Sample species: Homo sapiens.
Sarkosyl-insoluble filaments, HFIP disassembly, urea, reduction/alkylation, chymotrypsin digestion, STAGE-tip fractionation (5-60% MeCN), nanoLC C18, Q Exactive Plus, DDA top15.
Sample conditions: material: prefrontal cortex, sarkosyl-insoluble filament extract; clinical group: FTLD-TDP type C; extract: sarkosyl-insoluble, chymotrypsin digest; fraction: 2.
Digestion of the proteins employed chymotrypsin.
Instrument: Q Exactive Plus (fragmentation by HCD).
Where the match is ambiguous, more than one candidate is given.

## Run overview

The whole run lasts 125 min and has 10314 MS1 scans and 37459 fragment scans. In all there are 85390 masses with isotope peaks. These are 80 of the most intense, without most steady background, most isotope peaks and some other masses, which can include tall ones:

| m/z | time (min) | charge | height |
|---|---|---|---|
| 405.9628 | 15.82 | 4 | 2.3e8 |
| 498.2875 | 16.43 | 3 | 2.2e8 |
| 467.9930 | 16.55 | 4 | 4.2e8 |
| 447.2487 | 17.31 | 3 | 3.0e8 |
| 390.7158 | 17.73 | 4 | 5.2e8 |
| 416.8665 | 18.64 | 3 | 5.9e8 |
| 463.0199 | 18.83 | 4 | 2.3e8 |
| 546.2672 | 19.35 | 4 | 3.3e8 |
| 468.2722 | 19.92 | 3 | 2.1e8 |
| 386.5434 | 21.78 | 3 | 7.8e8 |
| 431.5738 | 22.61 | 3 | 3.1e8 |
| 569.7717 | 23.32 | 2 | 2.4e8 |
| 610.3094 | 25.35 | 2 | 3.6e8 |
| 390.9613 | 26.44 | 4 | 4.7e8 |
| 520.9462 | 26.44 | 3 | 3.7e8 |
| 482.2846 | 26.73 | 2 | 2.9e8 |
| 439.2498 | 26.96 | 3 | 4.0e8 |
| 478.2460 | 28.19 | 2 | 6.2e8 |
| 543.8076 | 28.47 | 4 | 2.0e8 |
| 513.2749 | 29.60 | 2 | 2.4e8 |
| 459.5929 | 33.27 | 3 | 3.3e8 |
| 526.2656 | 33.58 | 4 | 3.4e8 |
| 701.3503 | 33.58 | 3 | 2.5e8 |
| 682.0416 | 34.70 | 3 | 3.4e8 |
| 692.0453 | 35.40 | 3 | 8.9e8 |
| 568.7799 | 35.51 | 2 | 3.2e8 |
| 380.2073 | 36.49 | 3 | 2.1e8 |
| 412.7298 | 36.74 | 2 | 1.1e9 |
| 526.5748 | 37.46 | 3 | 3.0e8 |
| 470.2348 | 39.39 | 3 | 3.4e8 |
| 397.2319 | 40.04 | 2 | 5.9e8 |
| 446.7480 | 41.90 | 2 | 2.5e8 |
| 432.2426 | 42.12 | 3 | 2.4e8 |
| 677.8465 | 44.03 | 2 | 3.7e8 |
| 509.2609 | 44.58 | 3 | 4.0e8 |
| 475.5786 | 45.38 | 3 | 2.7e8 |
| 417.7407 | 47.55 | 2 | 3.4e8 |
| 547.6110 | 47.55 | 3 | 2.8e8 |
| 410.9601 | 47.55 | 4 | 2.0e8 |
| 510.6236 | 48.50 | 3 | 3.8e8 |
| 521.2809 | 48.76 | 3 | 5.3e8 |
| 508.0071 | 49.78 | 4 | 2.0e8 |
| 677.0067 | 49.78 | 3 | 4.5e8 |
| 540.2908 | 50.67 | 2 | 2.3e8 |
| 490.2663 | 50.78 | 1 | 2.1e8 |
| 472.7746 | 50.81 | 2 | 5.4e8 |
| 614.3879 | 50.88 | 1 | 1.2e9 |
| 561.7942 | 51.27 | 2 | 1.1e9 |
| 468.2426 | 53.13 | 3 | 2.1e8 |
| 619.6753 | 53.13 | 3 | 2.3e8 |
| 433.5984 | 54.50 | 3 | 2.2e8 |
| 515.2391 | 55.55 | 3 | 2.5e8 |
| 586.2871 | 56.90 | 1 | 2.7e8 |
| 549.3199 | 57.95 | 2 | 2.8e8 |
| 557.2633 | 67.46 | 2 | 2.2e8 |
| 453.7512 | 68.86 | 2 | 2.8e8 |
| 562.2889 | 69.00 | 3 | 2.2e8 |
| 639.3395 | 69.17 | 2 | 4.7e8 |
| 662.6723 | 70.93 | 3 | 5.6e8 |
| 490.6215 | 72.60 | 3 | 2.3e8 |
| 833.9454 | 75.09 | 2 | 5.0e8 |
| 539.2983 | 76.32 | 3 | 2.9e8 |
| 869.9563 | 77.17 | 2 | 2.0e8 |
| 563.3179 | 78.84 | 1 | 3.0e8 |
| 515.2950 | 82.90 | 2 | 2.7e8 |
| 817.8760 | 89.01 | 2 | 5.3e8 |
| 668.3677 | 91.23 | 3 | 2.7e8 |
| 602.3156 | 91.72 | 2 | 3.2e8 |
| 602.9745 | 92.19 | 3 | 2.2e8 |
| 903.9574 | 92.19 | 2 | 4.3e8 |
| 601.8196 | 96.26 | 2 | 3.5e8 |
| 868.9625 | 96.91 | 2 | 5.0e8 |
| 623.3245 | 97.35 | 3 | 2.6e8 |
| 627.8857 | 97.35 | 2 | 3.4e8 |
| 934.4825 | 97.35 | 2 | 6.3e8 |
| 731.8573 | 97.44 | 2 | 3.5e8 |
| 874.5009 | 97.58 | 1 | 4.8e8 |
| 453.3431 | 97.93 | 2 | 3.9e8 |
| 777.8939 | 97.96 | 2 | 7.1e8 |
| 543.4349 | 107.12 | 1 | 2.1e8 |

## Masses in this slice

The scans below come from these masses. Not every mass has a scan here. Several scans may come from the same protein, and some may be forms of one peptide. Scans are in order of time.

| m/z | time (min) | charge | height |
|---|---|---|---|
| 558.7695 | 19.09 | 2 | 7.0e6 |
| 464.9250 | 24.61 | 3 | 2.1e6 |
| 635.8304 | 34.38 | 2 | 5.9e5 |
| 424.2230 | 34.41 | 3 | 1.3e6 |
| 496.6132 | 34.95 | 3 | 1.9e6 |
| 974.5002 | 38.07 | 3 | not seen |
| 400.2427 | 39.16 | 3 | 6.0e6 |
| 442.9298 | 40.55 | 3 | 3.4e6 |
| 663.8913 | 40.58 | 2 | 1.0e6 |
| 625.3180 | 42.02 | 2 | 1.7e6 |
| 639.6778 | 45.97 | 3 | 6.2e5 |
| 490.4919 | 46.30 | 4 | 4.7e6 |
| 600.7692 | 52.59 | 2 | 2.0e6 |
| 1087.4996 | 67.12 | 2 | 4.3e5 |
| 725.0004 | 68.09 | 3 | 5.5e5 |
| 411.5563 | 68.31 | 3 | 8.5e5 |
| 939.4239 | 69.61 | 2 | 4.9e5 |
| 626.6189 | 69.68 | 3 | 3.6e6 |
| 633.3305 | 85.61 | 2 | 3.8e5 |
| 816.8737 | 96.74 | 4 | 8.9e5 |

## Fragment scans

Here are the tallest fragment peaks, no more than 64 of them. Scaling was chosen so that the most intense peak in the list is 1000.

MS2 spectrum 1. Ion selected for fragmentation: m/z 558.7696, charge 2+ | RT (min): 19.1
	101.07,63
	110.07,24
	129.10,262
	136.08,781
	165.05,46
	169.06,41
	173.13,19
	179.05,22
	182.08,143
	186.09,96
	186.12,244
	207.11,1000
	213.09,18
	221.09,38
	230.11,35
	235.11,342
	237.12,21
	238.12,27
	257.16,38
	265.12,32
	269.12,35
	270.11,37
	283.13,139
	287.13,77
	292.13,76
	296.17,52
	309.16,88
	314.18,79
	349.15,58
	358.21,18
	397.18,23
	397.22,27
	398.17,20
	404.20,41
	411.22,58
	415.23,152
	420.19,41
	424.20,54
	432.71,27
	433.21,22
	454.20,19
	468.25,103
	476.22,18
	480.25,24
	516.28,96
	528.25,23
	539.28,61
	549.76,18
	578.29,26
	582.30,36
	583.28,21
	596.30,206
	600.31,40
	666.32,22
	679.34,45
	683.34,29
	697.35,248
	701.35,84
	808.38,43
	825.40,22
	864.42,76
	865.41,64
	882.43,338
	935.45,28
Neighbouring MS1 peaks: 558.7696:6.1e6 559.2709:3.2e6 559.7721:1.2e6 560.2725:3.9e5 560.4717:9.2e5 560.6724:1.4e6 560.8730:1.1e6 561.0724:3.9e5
Identified fragments:
mz,ion
182.08,y1
283.13,y2
411.22,y3
468.25,y4
539.28,y5
596.30,y6
697.35,y7
825.40,y8
882.43,y9
235.11,b2
292.13,b3
420.19,b4
935.45,b10
265.12,y2-H2O
578.29,y6-H2O
679.34,y7-H2O
808.38,y8-NH3
404.20,y8-H2O²⁺
864.42,y9-H2O
865.41,y9-NH3
432.71,y9-H2O²⁺
433.21,y9-NH3²⁺
207.11,a2
186.09,internal GQ
186.12,internal GK
221.09,internal YG
230.11,internal QT
257.16,internal AGK
269.12,internal GQT-H2O
287.13,internal GQT
314.18,internal GAGK
349.15,internal YGQ
358.21,internal AGKT
101.07,imm Q
136.08,imm Y
Ranking: {"AYGQTGAGKTY": "firm"}
Protein: Kinesin-like protein KIF21A (KIF21A, Q7Z4S6) (or a close relative)

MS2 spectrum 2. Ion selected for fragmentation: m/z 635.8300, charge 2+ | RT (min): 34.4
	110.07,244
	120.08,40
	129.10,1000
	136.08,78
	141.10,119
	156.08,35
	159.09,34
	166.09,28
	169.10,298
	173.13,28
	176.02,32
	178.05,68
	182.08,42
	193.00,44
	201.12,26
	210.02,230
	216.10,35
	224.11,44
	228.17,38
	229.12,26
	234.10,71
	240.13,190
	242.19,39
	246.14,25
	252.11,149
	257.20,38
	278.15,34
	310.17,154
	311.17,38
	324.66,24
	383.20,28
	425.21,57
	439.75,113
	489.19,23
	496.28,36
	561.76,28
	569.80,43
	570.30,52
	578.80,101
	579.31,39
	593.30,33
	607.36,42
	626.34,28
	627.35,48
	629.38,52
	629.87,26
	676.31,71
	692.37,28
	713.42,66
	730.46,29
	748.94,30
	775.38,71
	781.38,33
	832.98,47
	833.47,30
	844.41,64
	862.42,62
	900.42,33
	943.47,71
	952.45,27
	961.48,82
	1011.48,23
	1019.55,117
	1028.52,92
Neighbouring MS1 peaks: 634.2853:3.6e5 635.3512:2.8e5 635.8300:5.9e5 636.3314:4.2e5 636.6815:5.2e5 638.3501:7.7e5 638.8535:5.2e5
Identified fragments:
mz,ion
182.08,y1
310.17,y2
496.28,y4
1019.55,y9
578.80,y10²⁺
252.11,b3
676.31,b7
775.38,b8
862.42,b9
961.48,b10
569.80,y10-H2O²⁺
570.30,y10-NH3²⁺
234.10,b3-H2O
844.41,b9-H2O
943.47,b10-H2O
224.11,a3
425.21,internal PNNV
110.07,imm H
136.08,imm Y
Ranking: {"GGHPNNVVSVKY": "firm"}
Protein: Kinesin-like protein KIF21A (KIF21A, Q7Z4S6)

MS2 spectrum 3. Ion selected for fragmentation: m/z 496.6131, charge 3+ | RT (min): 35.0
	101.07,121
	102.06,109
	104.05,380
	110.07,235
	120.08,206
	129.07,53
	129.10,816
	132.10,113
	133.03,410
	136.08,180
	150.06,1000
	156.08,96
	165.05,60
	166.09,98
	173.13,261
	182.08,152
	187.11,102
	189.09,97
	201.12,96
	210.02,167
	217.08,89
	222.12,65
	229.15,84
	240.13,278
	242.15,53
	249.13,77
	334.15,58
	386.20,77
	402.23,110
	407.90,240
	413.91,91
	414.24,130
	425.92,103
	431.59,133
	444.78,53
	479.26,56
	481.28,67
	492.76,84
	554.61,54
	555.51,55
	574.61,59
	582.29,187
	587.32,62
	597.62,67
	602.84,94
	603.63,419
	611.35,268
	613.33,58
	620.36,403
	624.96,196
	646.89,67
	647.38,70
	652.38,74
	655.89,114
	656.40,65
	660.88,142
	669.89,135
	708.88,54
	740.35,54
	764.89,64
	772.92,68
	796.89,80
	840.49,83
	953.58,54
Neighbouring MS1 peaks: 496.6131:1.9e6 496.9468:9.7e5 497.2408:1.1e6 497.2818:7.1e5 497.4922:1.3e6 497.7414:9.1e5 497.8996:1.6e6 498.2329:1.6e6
Identified fragments:
mz,ion
150.06,y1
249.13,y2
386.20,b3
620.36,b10²⁺
669.89,b11²⁺
240.13,b2-H2O
481.28,b4-H2O
611.35,b10-H2O²⁺
660.88,b11-H2O²⁺
102.06,a1
101.07,imm Q
104.05,imm M
Ranking: {"EKQLKKLQQDVM": "good"}
Protein: Kinesin-like protein KIF21A (KIF21A, Q7Z4S6)

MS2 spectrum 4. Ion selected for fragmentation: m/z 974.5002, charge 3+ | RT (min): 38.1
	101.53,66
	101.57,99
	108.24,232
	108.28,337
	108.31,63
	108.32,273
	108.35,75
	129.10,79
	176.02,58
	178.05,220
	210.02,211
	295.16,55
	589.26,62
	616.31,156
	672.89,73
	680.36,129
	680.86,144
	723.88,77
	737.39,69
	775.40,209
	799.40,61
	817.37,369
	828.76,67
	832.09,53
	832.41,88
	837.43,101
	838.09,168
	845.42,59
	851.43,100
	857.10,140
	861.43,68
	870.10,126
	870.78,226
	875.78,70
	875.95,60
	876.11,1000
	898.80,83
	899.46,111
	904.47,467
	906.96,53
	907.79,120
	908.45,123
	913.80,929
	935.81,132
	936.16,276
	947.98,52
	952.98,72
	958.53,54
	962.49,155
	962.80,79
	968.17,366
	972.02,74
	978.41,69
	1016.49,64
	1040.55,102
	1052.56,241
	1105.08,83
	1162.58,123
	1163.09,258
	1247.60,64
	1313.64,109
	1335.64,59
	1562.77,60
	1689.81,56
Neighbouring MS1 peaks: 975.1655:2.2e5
Identified fragments:
mz,ion
295.16,y2
978.41,y9
1247.60,y11
1689.81,y15
845.42,y15²⁺
952.98,y17²⁺
1052.56,y19²⁺
935.81,y25³⁺
589.26,b5
817.37,b7
1016.49,b9
616.31,b11²⁺
680.36,b12²⁺
723.88,b13²⁺
837.43,b15²⁺
972.02,b17²⁺
1040.55,b18²⁺
1105.08,b19²⁺
1162.58,b20²⁺
1313.64,b24²⁺
906.96,b16-NH3²⁺
968.17,precursor-H2O³⁺
680.86,b12²⁺ iso1
Ranking: {"DTTRDIDAKSKKSNIRIHEDSTGGIY isolated at M+1": "good"}
Protein: Kinesin-like protein KIF21A (KIF21A, Q7Z4S6)

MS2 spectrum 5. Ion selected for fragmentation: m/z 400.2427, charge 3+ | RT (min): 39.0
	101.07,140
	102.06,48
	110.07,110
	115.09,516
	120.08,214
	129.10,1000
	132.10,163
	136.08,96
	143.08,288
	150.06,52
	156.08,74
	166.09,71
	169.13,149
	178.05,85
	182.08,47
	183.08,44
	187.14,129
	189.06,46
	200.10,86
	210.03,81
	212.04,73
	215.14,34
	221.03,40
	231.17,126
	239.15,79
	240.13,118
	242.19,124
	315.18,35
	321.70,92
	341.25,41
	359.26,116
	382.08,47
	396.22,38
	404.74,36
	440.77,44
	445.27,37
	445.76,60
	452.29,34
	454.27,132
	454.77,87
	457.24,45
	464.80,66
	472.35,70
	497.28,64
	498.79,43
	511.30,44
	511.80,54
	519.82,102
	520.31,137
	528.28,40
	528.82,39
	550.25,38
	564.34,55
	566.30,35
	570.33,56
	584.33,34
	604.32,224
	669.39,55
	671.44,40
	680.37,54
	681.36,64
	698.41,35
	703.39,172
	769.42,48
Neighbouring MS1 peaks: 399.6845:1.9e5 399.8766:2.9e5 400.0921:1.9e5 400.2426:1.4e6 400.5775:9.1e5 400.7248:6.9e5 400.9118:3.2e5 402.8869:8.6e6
Identified fragments:
mz,ion
132.10,y1
231.17,y2
359.26,y3
472.35,y4
671.44,y6
528.82,y9²⁺
564.34,y10²⁺
143.08,b2
528.28,b5
341.25,y3-H2O
519.82,y9-H2O²⁺
520.31,y9-NH3²⁺
115.09,a2
457.24,internal AQKE
101.07,imm Q
102.06,imm E
Ranking: {"AAQKEAQIKVL": "firm"}
Protein: Kinesin-like protein KIF21A (KIF21A, Q7Z4S6)

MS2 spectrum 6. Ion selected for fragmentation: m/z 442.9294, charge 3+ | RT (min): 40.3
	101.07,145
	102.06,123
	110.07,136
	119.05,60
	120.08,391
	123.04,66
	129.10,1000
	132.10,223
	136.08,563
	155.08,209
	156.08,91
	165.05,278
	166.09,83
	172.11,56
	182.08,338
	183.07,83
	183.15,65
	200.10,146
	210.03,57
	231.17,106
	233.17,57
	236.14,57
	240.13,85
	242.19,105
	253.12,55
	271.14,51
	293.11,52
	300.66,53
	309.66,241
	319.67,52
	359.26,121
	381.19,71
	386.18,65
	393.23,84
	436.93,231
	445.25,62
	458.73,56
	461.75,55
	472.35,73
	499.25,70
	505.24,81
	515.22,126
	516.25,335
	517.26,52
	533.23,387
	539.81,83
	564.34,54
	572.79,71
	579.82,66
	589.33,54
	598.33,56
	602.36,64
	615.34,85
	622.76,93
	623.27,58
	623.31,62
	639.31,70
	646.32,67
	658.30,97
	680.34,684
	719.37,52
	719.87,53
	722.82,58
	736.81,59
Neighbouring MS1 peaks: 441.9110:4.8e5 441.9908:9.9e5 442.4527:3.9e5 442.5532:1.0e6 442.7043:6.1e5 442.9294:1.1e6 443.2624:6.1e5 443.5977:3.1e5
Relative to scan 5, the neutral mass is about 128.06 Da heavier. Recurring here: scan 5's y1, y2, y3, y4 and y10²⁺. Shifted by that mass: that scan's b2 to 271.14 (b3 here).
Identified fragments:
mz,ion
132.10,y1
231.17,y2
359.26,y3
472.35,y4
564.34,y10²⁺
200.10,b2
271.14,b3
183.07,b2-NH3
381.19,b4-H2O
639.31,b6-NH3
319.67,b6-H2O²⁺
539.81,b10-H2O²⁺
589.33,b11-H2O²⁺
101.07,a1
172.11,a2
436.93,precursor-H2O³⁺
102.06,imm E
Ranking: {"QAAQKEAQIKVL": "firm"}
Protein: Kinesin-like protein KIF21A (KIF21A, Q7Z4S6)

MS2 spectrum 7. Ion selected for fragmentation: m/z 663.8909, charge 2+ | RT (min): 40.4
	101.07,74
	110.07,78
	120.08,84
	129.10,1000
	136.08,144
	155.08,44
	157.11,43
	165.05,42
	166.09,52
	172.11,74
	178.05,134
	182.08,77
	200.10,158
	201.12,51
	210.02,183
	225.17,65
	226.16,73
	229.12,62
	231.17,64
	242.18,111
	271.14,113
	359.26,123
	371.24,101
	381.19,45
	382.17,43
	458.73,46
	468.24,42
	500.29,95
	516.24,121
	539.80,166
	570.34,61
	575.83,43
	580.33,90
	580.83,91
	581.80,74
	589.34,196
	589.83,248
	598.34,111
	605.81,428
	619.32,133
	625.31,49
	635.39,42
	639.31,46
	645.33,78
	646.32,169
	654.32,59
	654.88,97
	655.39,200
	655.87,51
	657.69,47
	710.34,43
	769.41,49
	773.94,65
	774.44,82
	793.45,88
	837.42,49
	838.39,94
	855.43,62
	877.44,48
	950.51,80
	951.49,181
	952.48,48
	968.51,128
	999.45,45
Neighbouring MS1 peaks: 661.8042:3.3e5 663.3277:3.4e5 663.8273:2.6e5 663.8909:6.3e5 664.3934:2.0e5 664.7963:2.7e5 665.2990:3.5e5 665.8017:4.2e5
The same neutral mass as scan 6, in a different charge state and at about the same time. The peaks in common include that scan's b2, b3, y2 and y3.
Identified fragments:
mz,ion
231.17,y2
359.26,y3
200.10,b2
271.14,b3
855.43,b8
968.51,b9
598.34,b11²⁺
381.19,b4-H2O
382.17,b4-NH3
639.31,b6-NH3
710.34,b7-NH3
837.42,b8-H2O
950.51,b9-H2O
951.49,b9-NH3
539.80,b10-H2O²⁺
589.34,b11-H2O²⁺
589.83,b11-NH3²⁺
101.07,a1
172.11,a2
654.88,precursor-H2O²⁺
Ranking: {"QAAQKEAQIKVL": "firm"}
Protein: Kinesin-like protein KIF21A (KIF21A, Q7Z4S6)

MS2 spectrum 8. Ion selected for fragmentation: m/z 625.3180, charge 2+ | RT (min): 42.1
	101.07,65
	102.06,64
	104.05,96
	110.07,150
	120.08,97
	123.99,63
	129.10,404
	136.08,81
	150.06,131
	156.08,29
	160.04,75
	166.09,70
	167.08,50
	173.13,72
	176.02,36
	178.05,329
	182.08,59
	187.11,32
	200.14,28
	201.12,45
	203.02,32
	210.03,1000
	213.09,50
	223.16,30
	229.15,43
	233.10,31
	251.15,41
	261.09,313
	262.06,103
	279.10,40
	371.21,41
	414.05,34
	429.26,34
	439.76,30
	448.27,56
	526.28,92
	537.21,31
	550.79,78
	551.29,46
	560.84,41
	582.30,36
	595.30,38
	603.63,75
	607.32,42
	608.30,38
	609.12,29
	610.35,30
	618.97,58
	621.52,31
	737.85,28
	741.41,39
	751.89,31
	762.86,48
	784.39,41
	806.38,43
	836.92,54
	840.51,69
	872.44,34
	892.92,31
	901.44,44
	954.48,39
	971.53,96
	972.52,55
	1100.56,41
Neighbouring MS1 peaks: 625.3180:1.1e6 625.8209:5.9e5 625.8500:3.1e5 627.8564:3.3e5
Identified fragments:
mz,ion
150.06,y1
279.10,y2
741.41,b6
371.21,b6²⁺
840.51,b7
971.53,b8
1100.56,b9
550.79,b9²⁺
261.09,y2-H2O
101.07,imm Q
102.06,imm E
104.05,imm M
Ranking: {"KKLQQDVMEM": "fair"}
Protein: Kinesin-like protein KIF21A (KIF21A, Q7Z4S6), if the peptide is right

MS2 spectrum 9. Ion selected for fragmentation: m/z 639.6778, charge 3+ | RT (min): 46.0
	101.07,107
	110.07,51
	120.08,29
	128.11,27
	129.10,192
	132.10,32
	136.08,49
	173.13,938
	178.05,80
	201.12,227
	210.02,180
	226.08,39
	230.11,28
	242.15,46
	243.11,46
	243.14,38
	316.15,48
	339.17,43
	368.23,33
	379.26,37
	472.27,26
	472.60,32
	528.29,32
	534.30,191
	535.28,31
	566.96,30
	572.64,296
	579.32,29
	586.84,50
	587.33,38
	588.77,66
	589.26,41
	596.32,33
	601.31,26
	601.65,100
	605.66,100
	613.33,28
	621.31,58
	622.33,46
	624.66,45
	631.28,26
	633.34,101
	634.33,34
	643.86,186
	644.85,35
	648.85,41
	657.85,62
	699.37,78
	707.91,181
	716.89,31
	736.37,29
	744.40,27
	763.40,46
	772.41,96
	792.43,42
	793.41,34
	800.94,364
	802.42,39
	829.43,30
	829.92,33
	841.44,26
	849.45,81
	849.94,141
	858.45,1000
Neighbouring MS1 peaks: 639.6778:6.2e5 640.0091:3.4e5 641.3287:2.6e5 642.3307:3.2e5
Identified fragments:
mz,ion
132.10,y1
528.29,b9²⁺
622.33,b11²⁺
657.85,b12²⁺
772.41,b14²⁺
829.43,b15²⁺
242.15,y2-H2O
243.14,y2-NH3
613.33,b11-H2O²⁺
648.85,b12-H2O²⁺
699.37,b13-H2O²⁺
763.40,b14-H2O²⁺
101.07,imm Q
829.92,b15²⁺ iso1
Ranking: {"EGRLKQTEITSATQNQL": "fair"}
Protein: Kinesin-like protein KIF21A (KIF21A, Q7Z4S6), if the peptide is right

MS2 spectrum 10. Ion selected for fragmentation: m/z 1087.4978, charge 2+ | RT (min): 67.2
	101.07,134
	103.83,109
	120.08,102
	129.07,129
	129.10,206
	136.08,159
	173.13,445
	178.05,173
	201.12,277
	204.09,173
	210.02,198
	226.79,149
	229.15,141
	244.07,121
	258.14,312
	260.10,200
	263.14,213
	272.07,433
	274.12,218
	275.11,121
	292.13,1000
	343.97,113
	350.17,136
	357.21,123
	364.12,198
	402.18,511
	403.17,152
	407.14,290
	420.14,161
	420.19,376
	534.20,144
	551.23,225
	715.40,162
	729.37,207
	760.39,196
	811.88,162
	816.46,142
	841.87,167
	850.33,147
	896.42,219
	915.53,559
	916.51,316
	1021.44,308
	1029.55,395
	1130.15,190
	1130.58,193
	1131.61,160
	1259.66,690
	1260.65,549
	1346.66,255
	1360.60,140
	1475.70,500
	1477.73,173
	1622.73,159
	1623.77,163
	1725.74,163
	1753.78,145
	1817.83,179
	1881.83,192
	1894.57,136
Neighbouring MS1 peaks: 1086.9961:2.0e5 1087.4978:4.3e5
Identified fragments:
mz,ion
292.13,y2
420.19,y3
551.23,y4
201.12,b2
258.14,b3
357.21,b4
715.40,b7
816.46,b8
915.53,b9
1029.55,b10
1259.66,b12
811.88,b15²⁺
1753.78,b16
1881.83,b17
1021.44,b18²⁺
274.12,y2-H2O
402.18,y3-H2O
403.17,y3-NH3
534.20,y4-NH3
729.37,b14-H2O²⁺
173.13,a2
260.10,internal MQ
364.12,internal SEM(+15.99)
407.14,internal M(+15.99)MQ
420.14,internal MQC(+57.02)
101.07,imm Q
Ranking: {"TVGVTTRTVNTESEM(+15.99)MQC(+57.02)L isolated at M+1": "firm"}
Protein: Kinesin-like protein KIF21A (KIF21A, Q7Z4S6)

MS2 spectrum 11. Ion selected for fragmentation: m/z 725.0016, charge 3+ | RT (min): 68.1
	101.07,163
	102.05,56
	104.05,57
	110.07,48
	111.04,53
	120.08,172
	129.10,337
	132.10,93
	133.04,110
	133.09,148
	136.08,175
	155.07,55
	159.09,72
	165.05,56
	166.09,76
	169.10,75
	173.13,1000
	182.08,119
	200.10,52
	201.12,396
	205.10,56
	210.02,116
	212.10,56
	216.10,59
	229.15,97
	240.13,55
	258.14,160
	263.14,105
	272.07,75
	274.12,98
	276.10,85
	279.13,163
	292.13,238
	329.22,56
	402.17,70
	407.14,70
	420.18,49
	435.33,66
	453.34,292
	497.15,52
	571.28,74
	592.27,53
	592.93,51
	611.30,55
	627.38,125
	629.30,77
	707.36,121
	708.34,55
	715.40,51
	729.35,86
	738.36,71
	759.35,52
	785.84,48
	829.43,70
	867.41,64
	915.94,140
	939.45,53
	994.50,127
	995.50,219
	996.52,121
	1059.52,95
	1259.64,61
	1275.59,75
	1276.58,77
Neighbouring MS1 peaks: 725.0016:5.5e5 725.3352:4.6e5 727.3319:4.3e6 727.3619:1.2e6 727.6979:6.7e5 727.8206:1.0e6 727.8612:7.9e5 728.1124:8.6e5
Identified fragments:
mz,ion
132.10,y1
292.13,y2
420.18,y3
201.12,b2
258.14,b3
715.40,b7
1259.64,b12
738.36,b14²⁺
274.12,y2-H2O
402.17,y3-H2O
240.13,b3-H2O
729.35,b14-H2O²⁺
173.13,a2
407.14,internal M(+15.99)MQ
101.07,imm Q
102.05,imm E
104.05,imm M
133.04,imm C(cam)
Ranking: {"TVGVTTRTVNTESEM(+15.99)MQC(+57.02)L": "tentative", "TVGVTTRTVNTESEMM(+15.99)QC(+57.02)L": "tentative"}
The doubt is over which residue is modified.
Protein: Kinesin-like protein KIF21A (KIF21A, Q7Z4S6)

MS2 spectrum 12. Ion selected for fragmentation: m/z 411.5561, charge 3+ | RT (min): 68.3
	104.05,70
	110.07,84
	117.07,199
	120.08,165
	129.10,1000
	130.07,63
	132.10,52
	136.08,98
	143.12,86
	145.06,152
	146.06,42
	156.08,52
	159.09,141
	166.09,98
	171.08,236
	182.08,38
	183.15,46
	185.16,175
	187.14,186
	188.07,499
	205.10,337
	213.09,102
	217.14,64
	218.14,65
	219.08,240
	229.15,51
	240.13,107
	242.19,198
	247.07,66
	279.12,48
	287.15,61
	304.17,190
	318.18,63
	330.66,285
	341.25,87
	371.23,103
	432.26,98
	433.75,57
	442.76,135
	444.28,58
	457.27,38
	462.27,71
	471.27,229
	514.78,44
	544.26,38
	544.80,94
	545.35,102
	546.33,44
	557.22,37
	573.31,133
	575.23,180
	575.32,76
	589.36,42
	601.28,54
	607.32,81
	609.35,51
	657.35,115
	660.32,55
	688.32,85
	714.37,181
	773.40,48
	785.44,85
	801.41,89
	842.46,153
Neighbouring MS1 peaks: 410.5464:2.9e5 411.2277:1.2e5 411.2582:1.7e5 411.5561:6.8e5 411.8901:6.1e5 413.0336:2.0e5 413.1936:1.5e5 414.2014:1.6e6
Identified fragments:
mz,ion
205.10,y1
304.17,y2
432.26,y3
545.35,y4
544.80,y9²⁺
573.31,y10²⁺
145.06,b2
575.23,b6
688.32,b7
801.41,b8
514.78,b10²⁺
557.22,b6-H2O
279.12,b6-H2O²⁺
117.07,a2
660.32,a7
773.40,a8
341.25,internal LKV
159.09,imm W
Ranking: {"SGC(+57.02)RGGILKVW": "firm"}
Protein: Kinesin-like protein KIF21A (KIF21A, Q7Z4S6)

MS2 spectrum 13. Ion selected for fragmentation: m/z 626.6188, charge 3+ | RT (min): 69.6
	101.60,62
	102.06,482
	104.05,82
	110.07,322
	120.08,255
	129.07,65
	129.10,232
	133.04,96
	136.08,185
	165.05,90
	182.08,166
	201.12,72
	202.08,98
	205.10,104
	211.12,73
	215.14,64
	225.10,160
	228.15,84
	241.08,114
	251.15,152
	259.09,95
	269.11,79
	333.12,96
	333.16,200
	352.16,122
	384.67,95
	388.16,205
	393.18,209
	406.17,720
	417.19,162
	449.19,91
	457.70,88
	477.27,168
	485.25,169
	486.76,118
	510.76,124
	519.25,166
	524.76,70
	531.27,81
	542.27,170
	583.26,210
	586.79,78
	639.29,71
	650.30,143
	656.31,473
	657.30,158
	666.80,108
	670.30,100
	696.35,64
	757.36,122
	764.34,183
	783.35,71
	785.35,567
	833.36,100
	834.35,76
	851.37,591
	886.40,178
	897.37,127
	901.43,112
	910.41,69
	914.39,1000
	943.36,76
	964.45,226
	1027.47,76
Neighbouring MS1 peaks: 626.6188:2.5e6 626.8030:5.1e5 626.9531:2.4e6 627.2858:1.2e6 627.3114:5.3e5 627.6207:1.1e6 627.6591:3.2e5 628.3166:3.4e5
Identified fragments:
mz,ion
182.08,y1
269.11,y2
406.17,y3
519.25,y4
650.30,y5
764.34,y6
851.37,y7
964.45,y8
228.15,b2
485.25,b5
542.27,b6
656.31,b7
785.35,b8
393.18,b8²⁺
914.39,b9
457.70,b9²⁺
1027.47,b10
388.16,y3-H2O
833.36,y7-H2O
834.35,y7-NH3
211.12,b2-NH3
639.29,b7-NH3
384.67,b8-NH3²⁺
897.37,b9-NH3
449.19,b9-NH3²⁺
757.36,a8
886.40,a9
129.07,internal AG
201.12,internal IS
202.08,internal SN
225.10,internal HS
241.08,internal EE-H2O
251.15,internal IH
259.09,internal EE
333.12,internal SNM
102.06,imm E
104.05,imm M
110.07,imm H
136.08,imm Y
Ranking: {"ARAGEGNEEISNMIHSY": "firm"}
Protein: Kinesin-like protein KIF21A (KIF21A, Q7Z4S6)

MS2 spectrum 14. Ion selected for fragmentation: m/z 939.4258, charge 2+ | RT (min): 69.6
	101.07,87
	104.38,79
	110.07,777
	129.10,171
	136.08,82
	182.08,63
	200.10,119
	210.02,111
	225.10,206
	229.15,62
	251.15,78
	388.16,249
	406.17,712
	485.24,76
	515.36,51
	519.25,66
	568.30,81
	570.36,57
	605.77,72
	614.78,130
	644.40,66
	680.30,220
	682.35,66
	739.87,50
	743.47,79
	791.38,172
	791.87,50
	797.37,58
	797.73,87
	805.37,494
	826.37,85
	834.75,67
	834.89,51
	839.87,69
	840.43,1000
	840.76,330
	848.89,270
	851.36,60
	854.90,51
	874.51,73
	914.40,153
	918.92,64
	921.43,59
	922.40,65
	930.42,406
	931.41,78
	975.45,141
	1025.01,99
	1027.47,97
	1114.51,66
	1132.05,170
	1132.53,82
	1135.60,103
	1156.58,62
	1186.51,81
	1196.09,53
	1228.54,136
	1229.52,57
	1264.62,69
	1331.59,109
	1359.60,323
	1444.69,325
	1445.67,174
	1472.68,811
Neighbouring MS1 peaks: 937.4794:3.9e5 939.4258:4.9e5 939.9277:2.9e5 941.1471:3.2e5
Same neutral mass as scan 13, at another charge and at about the same time. The peaks in common include scan 13's b5, b9, b10, y1, y3, y4 and y7.
Identified fragments:
mz,ion
182.08,y1
406.17,y3
519.25,y4
851.36,y7
485.24,b5
914.40,b9
1027.47,b10
1114.51,b11
1228.54,b12
614.78,b12²⁺
1359.60,b13
680.30,b13²⁺
1472.68,b14
805.37,b15²⁺
848.89,b16²⁺
388.16,y3-H2O
605.77,b12-H2O²⁺
839.87,b16-H2O²⁺
1331.59,a13
1444.69,a14
930.42,precursor-H2O²⁺
225.10,internal HS
251.15,internal IH
110.07,imm H
136.08,imm Y
Ranking: {"ARAGEGNEEISNMIHSY": "firm"}
Protein: Kinesin-like protein KIF21A (KIF21A, Q7Z4S6)

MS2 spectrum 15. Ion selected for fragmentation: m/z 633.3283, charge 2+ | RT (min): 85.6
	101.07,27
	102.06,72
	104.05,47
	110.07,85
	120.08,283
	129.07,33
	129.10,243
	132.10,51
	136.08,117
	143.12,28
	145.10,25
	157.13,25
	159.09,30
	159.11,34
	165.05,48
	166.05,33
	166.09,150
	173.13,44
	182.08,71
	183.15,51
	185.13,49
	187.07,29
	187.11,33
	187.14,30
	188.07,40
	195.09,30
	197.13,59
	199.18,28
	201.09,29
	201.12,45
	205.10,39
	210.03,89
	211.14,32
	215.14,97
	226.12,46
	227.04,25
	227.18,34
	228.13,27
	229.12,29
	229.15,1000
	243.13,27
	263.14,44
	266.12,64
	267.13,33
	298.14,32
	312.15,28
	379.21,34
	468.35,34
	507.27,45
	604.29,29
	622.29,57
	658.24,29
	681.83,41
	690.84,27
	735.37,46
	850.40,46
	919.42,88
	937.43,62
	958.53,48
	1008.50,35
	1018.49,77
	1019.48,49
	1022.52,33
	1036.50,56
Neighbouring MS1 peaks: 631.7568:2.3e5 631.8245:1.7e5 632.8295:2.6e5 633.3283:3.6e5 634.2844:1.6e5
Identified fragments:
mz,ion
132.10,y1
229.15,y2
195.09,b2
266.12,b3
379.21,b4
507.27,b5
622.29,b6
735.37,b7
850.40,b8
937.43,b9
1036.50,b10
211.14,y2-H2O
919.42,b9-H2O
1018.49,b10-H2O
1019.48,b10-NH3
1008.50,a10
157.13,internal AL-CO
159.11,internal SV-CO
185.13,internal AL
187.11,internal SV
197.13,internal VP
201.12,internal DL-CO
229.12,internal DL
101.07,imm Q
110.07,imm H
Ranking: {"GHALQDLDSVPL isolated at M+1": "firm"}
Protein: Kinesin-like protein KIF21A (KIF21A, Q7Z4S6)

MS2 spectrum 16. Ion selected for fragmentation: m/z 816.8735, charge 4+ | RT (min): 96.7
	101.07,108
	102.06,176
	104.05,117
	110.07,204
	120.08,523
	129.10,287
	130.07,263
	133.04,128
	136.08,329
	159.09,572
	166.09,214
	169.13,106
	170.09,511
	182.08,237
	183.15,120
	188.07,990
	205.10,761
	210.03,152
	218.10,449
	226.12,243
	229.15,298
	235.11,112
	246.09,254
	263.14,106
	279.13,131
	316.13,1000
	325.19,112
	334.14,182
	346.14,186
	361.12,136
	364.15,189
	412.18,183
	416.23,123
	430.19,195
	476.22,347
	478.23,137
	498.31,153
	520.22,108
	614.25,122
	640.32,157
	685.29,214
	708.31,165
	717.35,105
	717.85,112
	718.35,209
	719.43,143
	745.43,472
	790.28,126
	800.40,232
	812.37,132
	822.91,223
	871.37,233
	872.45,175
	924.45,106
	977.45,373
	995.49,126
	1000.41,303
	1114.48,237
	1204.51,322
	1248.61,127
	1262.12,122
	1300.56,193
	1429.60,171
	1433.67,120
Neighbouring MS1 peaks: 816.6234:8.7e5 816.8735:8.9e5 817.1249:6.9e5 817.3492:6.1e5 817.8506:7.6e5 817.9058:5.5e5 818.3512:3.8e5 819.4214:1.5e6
Identified fragments:
mz,ion
166.09,y1
416.23,y3
718.35,y6
977.45,y8
1262.12,y23²⁺
246.09,b2
361.12,b3
800.40,y7-NH3
218.10,a2
102.06,imm E
104.05,imm M
110.07,imm H
120.08,imm F
133.04,imm C(cam)
Ranking: {"NMDTFMPVGEMKGHDSPINAIC(+57.02)VNSTHIF isolated at M+2": "fair", "NMDTFMPVGEMKGHDSPIN(+0.98)AIC(+57.02)VNSTHIF isolated at M+1": "speculative"}
A deamidated peptide is hard to tell from a heavier isotope of the unmodified one.
Protein: Kinesin-like protein KIF21A (KIF21A, Q7Z4S6)

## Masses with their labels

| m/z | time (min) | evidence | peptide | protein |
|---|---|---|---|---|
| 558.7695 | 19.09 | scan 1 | AYGQTGAGKTY | KIF21A (or a close relative) |
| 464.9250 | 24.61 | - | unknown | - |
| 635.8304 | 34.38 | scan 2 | GGHPNNVVSVKY | KIF21A |
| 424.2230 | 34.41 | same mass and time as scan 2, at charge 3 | GGHPNNVVSVKY | KIF21A |
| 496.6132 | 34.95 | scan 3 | EKQLKKLQQDVM | KIF21A |
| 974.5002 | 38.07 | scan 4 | DTTRDIDAKSKKSNIRIHEDSTGGIY isolated at M+1 | KIF21A |
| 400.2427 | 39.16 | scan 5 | AAQKEAQIKVL | KIF21A |
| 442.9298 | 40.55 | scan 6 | QAAQKEAQIKVL | KIF21A |
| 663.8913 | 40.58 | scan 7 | QAAQKEAQIKVL | KIF21A |
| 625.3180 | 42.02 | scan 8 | KKLQQDVMEM (uncertain) | KIF21A, if the peptide is right |
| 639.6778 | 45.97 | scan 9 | EGRLKQTEITSATQNQL (uncertain) | KIF21A, if the peptide is right |
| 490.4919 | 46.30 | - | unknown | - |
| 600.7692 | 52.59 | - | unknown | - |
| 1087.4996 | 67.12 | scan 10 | TVGVTTRTVNTESEM(+15.99)MQC(+57.02)L isolated at M+1 | KIF21A |
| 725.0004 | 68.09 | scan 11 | TVGVTTRTVNTESEM(+15.99)MQC(+57.02)L (site uncertain) | KIF21A |
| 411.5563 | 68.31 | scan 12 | SGC(+57.02)RGGILKVW | KIF21A |
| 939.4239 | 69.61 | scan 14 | ARAGEGNEEISNMIHSY | KIF21A |
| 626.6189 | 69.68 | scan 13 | ARAGEGNEEISNMIHSY | KIF21A |
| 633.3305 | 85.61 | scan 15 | GHALQDLDSVPL isolated at M+1 | KIF21A |
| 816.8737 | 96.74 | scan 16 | NMDTFMPVGEMKGHDSPINAIC(+57.02)VNSTHIF isolated at M+2 (uncertain) | KIF21A |

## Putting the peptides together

- Scans 1, 2, 3, 4, 5, 6, 7, 10, 11, 12, 13, 14, 15 and 16: 11 peptides of Kinesin-like protein KIF21A (KIF21A, Q7Z4S6). These scans cover residues 86-96, 161-205, 466-482, 753-764, 1054-1065, 1102-1113, 1384-1395 and 1601-1640 of its 1674 residues. 1 of the peptides could also come from a close relative. Scans 8 and 9 may belong here too.